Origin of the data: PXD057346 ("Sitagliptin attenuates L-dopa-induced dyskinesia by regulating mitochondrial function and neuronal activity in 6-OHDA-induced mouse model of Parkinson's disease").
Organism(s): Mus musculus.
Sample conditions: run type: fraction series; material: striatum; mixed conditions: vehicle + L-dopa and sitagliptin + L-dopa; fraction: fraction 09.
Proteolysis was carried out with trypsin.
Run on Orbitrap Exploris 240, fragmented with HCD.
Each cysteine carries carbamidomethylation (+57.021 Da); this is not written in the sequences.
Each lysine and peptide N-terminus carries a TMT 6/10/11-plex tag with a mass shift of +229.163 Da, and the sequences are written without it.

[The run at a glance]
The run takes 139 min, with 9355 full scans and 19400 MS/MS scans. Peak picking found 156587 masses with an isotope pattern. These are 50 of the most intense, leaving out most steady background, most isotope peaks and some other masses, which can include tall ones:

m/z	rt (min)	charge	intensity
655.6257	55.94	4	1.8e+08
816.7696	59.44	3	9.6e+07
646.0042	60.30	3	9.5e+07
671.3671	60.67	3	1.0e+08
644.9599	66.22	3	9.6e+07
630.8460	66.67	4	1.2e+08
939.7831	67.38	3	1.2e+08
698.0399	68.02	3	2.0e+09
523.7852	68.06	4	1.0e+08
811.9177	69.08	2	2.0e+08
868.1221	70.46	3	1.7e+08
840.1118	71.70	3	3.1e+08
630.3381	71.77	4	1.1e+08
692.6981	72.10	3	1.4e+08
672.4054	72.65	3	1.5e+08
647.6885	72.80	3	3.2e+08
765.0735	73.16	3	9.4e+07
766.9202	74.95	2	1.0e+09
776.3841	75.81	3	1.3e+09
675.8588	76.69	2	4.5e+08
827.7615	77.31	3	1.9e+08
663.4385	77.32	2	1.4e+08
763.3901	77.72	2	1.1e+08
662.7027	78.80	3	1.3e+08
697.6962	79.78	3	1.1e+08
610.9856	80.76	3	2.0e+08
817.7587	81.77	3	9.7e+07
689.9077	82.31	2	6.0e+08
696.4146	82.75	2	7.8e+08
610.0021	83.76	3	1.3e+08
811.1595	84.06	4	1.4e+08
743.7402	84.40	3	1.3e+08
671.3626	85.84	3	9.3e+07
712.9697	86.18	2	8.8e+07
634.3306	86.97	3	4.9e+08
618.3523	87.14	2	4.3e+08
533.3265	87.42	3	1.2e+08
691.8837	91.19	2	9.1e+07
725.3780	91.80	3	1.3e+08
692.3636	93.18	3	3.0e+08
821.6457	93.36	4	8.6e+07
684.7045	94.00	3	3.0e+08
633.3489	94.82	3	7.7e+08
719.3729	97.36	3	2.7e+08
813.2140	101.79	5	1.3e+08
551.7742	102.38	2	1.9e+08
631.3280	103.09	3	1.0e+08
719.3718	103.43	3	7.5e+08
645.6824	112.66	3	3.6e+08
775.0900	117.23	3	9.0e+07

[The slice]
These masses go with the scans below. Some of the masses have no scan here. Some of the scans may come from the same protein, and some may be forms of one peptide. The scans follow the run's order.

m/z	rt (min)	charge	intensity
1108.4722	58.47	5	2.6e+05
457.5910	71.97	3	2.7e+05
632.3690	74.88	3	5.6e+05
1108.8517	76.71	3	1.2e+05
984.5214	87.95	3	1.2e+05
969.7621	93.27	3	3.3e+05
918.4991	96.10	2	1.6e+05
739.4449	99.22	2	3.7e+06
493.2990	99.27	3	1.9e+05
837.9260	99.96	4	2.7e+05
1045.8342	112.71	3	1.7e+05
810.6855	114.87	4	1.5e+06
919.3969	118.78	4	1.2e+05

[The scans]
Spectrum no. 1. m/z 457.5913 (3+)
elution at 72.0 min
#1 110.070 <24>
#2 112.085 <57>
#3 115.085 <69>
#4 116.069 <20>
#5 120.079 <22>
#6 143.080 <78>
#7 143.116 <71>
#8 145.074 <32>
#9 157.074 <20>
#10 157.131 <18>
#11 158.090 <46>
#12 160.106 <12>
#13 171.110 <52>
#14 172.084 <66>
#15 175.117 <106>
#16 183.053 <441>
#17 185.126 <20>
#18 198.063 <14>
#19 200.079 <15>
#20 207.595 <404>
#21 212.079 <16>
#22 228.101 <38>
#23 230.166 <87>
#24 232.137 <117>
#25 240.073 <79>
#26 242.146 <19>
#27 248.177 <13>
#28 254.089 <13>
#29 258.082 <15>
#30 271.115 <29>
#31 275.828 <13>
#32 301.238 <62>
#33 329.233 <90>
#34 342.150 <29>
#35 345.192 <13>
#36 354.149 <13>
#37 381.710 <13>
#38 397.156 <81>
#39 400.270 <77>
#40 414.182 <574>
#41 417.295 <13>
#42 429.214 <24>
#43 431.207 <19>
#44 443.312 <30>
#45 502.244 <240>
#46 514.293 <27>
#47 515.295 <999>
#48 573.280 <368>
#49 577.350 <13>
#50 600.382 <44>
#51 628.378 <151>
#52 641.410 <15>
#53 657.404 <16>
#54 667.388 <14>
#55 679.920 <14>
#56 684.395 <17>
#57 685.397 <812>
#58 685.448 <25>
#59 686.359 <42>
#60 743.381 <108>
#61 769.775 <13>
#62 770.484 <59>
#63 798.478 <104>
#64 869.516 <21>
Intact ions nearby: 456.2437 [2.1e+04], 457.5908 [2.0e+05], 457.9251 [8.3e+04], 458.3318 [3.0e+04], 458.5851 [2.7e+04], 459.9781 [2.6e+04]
Peak assignments: no ion series assigned
Peptide matches: not identified

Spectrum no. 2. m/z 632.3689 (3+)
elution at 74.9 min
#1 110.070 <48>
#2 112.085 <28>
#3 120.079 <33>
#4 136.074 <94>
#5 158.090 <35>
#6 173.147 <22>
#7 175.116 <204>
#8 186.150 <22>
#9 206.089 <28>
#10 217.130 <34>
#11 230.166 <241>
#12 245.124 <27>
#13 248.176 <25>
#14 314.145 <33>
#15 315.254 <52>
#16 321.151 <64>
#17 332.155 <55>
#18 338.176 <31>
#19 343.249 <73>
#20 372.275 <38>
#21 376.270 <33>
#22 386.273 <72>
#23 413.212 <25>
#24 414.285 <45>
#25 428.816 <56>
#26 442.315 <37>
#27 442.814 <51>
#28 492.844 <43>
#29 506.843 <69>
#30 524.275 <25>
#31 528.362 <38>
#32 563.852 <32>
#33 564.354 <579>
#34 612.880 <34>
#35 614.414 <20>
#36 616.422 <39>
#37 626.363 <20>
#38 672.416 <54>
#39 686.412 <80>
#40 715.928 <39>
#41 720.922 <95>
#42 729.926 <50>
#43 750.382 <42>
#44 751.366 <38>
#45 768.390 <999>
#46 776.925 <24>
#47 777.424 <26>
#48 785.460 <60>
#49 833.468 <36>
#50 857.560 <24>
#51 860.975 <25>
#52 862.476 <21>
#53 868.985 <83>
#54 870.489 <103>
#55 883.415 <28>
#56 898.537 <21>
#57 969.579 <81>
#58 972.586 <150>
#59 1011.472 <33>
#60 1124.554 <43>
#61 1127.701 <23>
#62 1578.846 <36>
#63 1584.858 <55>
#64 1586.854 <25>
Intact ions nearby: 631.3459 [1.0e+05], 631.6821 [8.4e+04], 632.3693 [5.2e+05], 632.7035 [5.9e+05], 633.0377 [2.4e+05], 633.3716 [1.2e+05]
Peak assignments: y1 at 175.116, y2 at 338.176, y4 at 524.275, y6 at 768.390, y7 at 883.415, y8 at 1011.472, y9 at 1124.554, y11++ at 776.925, b1 at 343.249, b2 at 414.285, b3++ at 386.273, b4++ at 442.814, b5++ at 506.843, b6 at 1127.701, b6++ at 564.354, b7++ at 612.880, b8++ at 686.412, b9++ at 729.926, y1-NH3 at 158.090, y2-NH3 at 321.151, y6-H2O at 750.382, y6-NH3 at 751.366, b9-H2O++ at 720.922, a1 at 315.254, prec-H2O+++ at 626.363, internal PF-CO at 217.130, internal PF at 245.124, internal PFS-H2O at 314.145, internal PFS at 332.155, imm R-NH3 at 112.085, imm F at 120.079, imm Y at 136.074, intact tag at 230.166, y11++ M+1 at 777.424
Peptide matches:
- LAKLQDPFSVYR (99%)

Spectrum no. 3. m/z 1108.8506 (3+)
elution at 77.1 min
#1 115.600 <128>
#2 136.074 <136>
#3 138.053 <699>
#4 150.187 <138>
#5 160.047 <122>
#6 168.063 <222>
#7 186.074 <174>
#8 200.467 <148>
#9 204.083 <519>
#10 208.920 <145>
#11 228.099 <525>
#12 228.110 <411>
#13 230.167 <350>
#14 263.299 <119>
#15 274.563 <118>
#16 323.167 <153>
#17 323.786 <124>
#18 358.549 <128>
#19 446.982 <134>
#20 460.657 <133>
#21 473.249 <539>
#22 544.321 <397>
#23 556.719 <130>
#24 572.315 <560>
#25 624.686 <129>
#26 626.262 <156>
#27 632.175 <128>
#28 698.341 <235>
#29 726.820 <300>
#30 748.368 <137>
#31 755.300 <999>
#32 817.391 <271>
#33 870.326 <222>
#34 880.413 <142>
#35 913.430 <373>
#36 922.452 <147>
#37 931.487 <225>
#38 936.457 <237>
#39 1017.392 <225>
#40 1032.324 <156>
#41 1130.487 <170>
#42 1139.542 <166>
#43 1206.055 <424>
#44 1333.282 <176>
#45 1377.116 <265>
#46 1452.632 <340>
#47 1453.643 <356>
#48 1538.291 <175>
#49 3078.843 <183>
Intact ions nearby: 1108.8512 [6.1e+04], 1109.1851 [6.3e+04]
Peak assignments: y4 at 626.262, y5 at 755.300, y6 at 870.326, y7 at 1017.392, y11 at 1452.632, y11++ at 726.820, y20++ at 1206.055, b2 at 473.249, b3 at 572.315, b6 at 913.430, b15++ at 936.457, b8-NH3 at 1139.542, a3 at 544.321, internal PPQ at 323.167, internal PPQIFN[+0.9840] at 698.341, imm Y at 136.074, intact tag at 230.167, y11 M+1 at 1453.643
Peptide matches:
- ENVPEDSRPSTGYPLPPQIFN[+0.9840]ECQYR selected as M+1 (90%)

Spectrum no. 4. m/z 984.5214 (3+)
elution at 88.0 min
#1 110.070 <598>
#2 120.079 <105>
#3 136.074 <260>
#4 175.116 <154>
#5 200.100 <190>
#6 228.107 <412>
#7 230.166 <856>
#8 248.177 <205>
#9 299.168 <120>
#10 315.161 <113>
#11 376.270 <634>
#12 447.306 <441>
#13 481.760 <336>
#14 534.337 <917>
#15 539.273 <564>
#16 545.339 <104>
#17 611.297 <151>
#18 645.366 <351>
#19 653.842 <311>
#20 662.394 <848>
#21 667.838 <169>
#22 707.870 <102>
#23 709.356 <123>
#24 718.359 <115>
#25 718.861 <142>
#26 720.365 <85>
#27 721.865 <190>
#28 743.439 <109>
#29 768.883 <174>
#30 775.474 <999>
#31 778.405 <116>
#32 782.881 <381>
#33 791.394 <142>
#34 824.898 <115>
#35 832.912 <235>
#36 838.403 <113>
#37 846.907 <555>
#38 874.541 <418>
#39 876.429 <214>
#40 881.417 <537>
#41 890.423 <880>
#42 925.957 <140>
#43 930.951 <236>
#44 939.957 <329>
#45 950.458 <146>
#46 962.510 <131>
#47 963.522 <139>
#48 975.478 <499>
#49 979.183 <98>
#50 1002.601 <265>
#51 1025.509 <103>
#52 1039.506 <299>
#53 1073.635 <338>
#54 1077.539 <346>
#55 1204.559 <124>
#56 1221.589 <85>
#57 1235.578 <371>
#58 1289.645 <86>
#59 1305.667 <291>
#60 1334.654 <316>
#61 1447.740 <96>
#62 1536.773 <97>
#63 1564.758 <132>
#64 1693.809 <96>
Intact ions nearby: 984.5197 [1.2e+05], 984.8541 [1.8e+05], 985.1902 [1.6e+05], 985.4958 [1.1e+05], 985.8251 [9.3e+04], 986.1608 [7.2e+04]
Peak assignments: y1 at 376.270, y2 at 447.306, y3 at 534.337, y4 at 662.394, y5 at 775.474, y6 at 874.541, y7 at 1002.601, y8 at 1073.635, b6 at 962.510, b6++ at 481.760, b7 at 1077.539, b7++ at 539.273, b9 at 1221.589, b9++ at 611.297, b10++ at 667.838, b11++ at 718.359, b12 at 1564.758, b12++ at 782.881, b13++ at 846.907, b14++ at 890.423, b15++ at 939.957, b16++ at 975.478, b17++ at 1039.506, y4-NH3 at 645.366, b9-NH3 at 1204.559, b11-H2O++ at 709.356, b13-NH3++ at 838.403, b14-H2O++ at 881.417, b15-H2O++ at 930.951, internal AQ at 200.100, internal VAQ at 299.168, internal QSV at 315.161, imm F at 120.079, intact tag at 230.166, b11++ M+1 at 718.861, b6 M+1 at 963.522
Peptide matches:
- VNFRTDDSGLTEQSVAQVLQSAK (99%)

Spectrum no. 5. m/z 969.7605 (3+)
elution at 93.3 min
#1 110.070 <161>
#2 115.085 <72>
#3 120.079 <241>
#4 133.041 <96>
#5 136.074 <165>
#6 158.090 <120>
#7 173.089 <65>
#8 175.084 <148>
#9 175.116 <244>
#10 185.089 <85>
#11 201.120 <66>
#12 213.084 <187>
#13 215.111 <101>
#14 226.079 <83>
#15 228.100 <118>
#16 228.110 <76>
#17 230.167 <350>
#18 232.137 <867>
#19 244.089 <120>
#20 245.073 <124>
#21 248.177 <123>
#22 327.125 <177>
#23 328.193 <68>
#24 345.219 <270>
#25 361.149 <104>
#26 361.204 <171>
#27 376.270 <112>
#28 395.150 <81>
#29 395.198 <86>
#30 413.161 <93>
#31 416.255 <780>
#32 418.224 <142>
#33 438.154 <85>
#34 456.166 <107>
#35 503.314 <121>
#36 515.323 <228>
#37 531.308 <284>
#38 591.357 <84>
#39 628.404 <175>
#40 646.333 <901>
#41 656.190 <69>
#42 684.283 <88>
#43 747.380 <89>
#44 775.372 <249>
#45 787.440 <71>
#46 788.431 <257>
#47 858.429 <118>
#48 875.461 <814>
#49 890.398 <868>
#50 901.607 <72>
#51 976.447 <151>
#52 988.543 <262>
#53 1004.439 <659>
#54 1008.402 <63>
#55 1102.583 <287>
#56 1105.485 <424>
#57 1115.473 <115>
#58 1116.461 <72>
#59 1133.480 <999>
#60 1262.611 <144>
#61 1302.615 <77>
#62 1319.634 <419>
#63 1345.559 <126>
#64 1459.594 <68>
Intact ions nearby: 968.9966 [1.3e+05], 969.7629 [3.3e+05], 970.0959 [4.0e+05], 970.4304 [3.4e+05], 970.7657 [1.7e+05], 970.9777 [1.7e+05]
Peak assignments: y1 at 175.116, y2 at 232.137, y3 at 345.219, y4 at 416.255, y5 at 515.323, y6 at 628.404, y7 at 788.431, y8 at 875.461, y9 at 988.543, y10 at 1102.583, y11 at 1262.611, y12 at 1319.634, b1 at 361.204, b2 at 418.224, b3 at 531.308, b4 at 646.333, b5 at 775.372, b6 at 890.398, b7 at 1004.439, b8 at 1133.480, b10 at 1345.559, b11 at 1459.594, y1-NH3 at 158.090, y2-NH3 at 215.111, y3-NH3 at 328.193, y8-NH3 at 858.429, y12-NH3 at 1302.615, b8-H2O at 1115.473, b8-NH3 at 1116.461, a3 at 503.314, a5 at 747.380, a7 at 976.447, a8 at 1105.485, internal PD-CO at 185.089, internal LS at 201.120, internal PD at 213.084, internal NE-H2O at 226.079, internal NE at 244.089, internal DE at 245.073, internal PDN at 327.125, internal LSC at 361.149, internal DNEP at 456.166, imm C(cam) at 133.041, intact tag at 230.167
Peptide matches:
- MGLDEDNEPDNEGCNLSCLVAIGR (99%)

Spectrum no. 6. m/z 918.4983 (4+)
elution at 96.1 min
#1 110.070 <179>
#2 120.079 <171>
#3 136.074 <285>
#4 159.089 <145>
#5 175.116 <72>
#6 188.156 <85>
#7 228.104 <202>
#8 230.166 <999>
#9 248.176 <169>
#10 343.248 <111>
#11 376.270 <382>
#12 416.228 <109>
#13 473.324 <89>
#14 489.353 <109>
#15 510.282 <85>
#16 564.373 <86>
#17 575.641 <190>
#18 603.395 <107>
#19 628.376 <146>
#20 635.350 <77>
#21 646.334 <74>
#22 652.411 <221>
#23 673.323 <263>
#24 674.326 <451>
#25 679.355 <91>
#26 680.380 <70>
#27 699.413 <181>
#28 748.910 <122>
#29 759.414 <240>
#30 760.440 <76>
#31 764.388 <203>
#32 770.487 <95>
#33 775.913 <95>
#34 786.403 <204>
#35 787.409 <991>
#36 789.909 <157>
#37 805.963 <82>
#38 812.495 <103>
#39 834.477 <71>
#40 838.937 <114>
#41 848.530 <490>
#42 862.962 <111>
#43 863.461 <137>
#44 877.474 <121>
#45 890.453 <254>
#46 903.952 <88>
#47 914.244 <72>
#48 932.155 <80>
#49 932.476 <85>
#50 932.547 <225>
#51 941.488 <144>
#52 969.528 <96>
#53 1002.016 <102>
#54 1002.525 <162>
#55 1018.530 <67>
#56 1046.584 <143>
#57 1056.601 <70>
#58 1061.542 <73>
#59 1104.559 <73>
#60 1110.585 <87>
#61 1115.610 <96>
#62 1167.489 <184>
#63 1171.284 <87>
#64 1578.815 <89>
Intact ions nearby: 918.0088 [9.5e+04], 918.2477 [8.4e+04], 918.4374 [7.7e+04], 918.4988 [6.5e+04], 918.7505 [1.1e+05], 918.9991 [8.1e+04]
Peak assignments: y1 at 376.270, y2 at 489.353, y3 at 652.411, y5 at 848.530, y6++ at 603.395, y9++ at 805.963, y10++ at 834.477, y12++ at 932.547, y14++ at 1046.584, y21+++ at 969.528, b1 at 343.248, b3 at 635.350, b4 at 764.388, b5 at 863.461, b6++ at 510.282, b11 at 1578.815, b11++ at 789.909, b13++ at 903.952, b15++ at 1002.016, b20+++ at 941.488, b6-NH3 at 1002.525, b7-NH3 at 1115.610, imm F at 120.079, imm Y at 136.074, intact tag at 230.166
Peptide matches:
- LYEEVRIPYGEPMPVGFEEKPVYIK selected as M+1 (99%)

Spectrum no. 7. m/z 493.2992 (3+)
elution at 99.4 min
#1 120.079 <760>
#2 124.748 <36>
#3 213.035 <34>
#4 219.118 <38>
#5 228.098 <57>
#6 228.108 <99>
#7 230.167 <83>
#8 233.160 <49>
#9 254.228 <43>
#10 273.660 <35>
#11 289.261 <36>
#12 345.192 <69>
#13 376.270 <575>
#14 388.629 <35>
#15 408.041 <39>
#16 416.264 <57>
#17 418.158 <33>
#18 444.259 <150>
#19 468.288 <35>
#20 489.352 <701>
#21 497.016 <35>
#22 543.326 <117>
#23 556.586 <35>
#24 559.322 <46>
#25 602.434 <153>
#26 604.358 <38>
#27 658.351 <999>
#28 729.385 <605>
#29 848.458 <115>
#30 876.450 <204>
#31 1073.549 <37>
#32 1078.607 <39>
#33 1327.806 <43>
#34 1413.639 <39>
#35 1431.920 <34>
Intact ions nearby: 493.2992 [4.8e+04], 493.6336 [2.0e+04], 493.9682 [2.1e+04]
Peak assignments: y1 at 376.270, y2 at 489.352, y3 at 602.434, y6++ at 468.288, b1 at 345.192, b2 at 444.259, b3 at 543.326, b4 at 658.351, b5 at 729.385, b6 at 876.450, a2 at 416.264, a6 at 848.458, imm F at 120.079, intact tag at 230.167
Peptide matches:
- DVVDAFLLK (99%)

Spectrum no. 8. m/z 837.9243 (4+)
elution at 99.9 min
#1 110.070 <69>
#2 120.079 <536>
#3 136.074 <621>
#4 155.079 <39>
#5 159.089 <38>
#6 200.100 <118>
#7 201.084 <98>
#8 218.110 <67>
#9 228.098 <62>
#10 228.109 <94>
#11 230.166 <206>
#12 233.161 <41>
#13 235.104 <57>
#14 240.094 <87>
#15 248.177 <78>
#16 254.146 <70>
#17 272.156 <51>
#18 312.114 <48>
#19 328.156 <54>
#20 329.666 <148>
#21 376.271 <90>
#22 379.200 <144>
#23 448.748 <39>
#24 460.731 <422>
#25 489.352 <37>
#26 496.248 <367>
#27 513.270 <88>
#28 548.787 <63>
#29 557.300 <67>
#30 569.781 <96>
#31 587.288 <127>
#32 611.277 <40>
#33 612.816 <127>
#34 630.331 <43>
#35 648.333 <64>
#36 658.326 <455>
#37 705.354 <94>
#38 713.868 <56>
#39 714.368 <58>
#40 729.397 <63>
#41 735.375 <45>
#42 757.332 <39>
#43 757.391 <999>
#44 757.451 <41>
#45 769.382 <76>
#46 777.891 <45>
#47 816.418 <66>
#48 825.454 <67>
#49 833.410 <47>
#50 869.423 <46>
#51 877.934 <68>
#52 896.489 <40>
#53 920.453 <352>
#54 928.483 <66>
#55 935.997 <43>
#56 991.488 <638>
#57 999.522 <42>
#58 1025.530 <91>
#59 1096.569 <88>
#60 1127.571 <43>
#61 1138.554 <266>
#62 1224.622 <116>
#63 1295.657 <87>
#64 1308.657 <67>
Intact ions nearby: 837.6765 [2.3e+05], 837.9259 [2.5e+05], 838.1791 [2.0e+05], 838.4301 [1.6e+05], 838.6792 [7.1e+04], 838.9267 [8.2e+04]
Peak assignments: y2 at 218.110, y15++ at 877.934, b3 at 587.288, b4 at 658.326, b5 at 757.391, b6 at 920.453, b7 at 991.488, b8 at 1138.554, b10 at 1308.657, y2-H2O at 200.100, y2-NH3 at 201.084, y3-H2O at 328.156, y15-NH3++ at 869.423, y20-H2O++ at 1096.569, a4 at 630.331, a5 at 729.397, prec-NH3++++ at 833.410, internal PG at 155.079, internal YA at 235.104, internal GLT-H2O at 254.146, internal GLT at 272.156, internal PPGSKE at 825.454, imm F at 120.079, imm Y at 136.074, intact tag at 230.166
Peptide matches:
- ENNAVYAFLGLTAPPGSKEAEAQANQQA selected as M+1 (80%)
- ENNAVYAFLGLTAPPGSKEAEAQAN[+0.9840]QQA (5%)
- another sequence or form (15%)
The extra dalton could be deamidation or an isotope peak.

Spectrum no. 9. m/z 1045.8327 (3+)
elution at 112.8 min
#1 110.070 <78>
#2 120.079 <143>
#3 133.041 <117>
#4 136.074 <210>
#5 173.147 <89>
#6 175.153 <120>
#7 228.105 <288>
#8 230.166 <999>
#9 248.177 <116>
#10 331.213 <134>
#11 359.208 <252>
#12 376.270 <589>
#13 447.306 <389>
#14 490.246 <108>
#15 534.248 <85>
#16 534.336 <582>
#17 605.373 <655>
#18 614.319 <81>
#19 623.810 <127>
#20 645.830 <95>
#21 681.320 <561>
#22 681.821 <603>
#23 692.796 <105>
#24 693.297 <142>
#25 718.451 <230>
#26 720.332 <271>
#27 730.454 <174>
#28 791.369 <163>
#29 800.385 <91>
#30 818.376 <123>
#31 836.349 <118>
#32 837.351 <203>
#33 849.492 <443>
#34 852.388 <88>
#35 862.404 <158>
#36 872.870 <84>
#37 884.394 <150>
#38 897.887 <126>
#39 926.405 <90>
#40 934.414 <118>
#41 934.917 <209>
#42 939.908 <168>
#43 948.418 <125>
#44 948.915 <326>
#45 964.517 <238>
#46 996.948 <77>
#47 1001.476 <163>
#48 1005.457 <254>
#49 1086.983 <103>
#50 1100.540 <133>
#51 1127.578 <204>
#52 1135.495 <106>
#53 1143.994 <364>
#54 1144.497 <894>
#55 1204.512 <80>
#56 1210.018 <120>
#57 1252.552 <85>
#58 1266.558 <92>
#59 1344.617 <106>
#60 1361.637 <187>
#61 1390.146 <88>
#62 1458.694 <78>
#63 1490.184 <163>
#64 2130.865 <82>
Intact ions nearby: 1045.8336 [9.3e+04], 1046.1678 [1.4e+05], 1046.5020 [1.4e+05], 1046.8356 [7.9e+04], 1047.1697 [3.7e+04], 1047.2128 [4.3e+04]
Peak assignments: y1 at 376.270, y2 at 447.306, y3 at 534.336, y4 at 605.373, y5 at 718.451, y6 at 849.492, y7 at 964.517, y8 at 1127.578, b1 at 359.208, b2 at 490.246, b4 at 720.332, b5 at 791.369, b6 at 862.404, b9++ at 623.810, b10 at 1361.637, b10++ at 681.320, b13++ at 897.887, b14++ at 948.418, b17++ at 1143.994, b7-NH3 at 1001.476, b8-NH3 at 1100.540, b10-NH3 at 1344.617, b14-NH3++ at 939.908, b17-NH3++ at 1135.495, a1 at 331.213, imm C(cam) at 133.041, imm Y at 136.074, intact tag at 230.166, b10++ M+1 at 681.821, b17++ M+1 at 1144.497
Peptide matches:
- EMTEAARVEDLCCTLYDMLASAK (99%)

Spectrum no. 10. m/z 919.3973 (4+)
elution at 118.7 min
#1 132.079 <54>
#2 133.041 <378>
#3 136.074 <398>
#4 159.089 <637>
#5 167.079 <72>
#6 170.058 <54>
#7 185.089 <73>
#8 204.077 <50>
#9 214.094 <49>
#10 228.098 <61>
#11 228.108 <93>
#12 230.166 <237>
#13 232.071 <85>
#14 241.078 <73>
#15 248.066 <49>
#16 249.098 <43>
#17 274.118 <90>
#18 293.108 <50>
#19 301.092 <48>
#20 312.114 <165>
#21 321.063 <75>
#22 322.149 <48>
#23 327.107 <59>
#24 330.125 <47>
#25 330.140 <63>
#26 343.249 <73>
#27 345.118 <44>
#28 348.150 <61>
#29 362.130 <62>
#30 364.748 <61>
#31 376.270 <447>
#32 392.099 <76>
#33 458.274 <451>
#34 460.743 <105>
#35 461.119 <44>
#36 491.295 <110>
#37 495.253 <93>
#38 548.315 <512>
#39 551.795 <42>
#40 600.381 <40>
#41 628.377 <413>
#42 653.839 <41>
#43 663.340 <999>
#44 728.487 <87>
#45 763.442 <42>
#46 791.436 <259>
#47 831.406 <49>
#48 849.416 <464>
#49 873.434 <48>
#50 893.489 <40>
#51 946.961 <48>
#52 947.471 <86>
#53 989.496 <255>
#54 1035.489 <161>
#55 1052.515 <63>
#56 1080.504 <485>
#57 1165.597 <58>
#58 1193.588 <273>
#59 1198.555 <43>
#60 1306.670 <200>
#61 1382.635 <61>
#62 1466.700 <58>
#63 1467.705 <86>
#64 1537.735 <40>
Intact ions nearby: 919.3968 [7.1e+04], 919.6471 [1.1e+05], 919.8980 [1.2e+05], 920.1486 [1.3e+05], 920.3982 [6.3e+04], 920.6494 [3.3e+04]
Peak assignments: y1 at 376.270, y2 at 491.295, y3 at 548.315, y4 at 663.340, y5 at 849.416, y6 at 1035.489, y7 at 1198.555, y9 at 1382.635, b1 at 343.249, b2 at 458.274, b4 at 628.377, b5 at 791.436, b7 at 1080.504, b8 at 1193.588, b9 at 1306.670, b10 at 1466.700, b11 at 1537.735, y5-H2O at 831.406, a4 at 600.381, a5 at 763.442, a7 at 1052.515, a8 at 1165.597, internal PS-H2O at 167.079, internal PS at 185.089, internal CA-CO at 204.077, internal CA at 232.071, internal CS at 248.066, internal CI at 274.118, internal YE at 293.108, internal CC at 321.063, internal SCP-H2O at 327.107, internal PSY-H2O at 330.140, internal SCP at 345.118, internal PSY at 348.150, internal CAC at 392.099, imm C(cam) at 133.041, imm Y at 136.074, imm W at 159.089, intact tag at 230.166, b10 M+1 at 1467.705
Peptide matches:
- LDGLYECILCACCSTSCPSYWWN[+0.9840]GDK (99%)

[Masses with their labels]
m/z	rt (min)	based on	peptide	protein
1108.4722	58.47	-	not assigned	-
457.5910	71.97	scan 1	not assigned	-
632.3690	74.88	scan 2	LAKLQDPFSVYR	Sdhb
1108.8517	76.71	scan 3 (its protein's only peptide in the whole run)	ENVPEDSRPSTGYPLPPQIFN[+0.9840]ECQYR selected as M+1	Sh3bgrl (rests on one peptide)
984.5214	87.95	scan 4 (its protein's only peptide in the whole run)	VNFRTDDSGLTEQSVAQVLQSAK	Copz2 (rests on one peptide)
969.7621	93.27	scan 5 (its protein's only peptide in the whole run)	MGLDEDNEPDNEGCNLSCLVAIGR	Bmal1 (rests on one peptide)
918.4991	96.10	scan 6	LYEEVRIPYGEPMPVGFEEKPVYIK selected as M+1	Ascc3
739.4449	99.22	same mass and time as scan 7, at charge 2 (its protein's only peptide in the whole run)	DVVDAFLLK	Cyp2s1 (rests on one peptide)
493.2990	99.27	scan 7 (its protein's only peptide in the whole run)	DVVDAFLLK	Cyp2s1 (rests on one peptide)
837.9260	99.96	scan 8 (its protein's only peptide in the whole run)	ENNAVYAFLGLTAPPGSKEAEAQANQQA selected as M+1 (uncertain)	Sh3bgrl (rests on one peptide)
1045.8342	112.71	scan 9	EMTEAARVEDLCCTLYDMLASAK	Ascc3
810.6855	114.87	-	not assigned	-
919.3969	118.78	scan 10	LDGLYECILCACCSTSCPSYWWN[+0.9840]GDK	Sdhb

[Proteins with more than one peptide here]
- Scans 2 and 10: 2 peptides of Succinate dehydrogenase [ubiquinone] iron-sulfur subunit, mitochondrial (Sdhb, Q9CQA3). These scans cover residues 182-207 and 233-244 of its 282 residues.
- Scans 3 and 8: 2 peptides of Adapter Sh3bgrl (Sh3bgrl, Q9JJU8). These scans cover residues 51-76 and 87-114 of its 114 residues.
- Scans 6 and 9: 2 peptides of Activating signal cointegrator 1 complex subunit 3 (Ascc3, E9PZJ8). These scans cover residues 237-259 and 438-462 of its 2198 residues.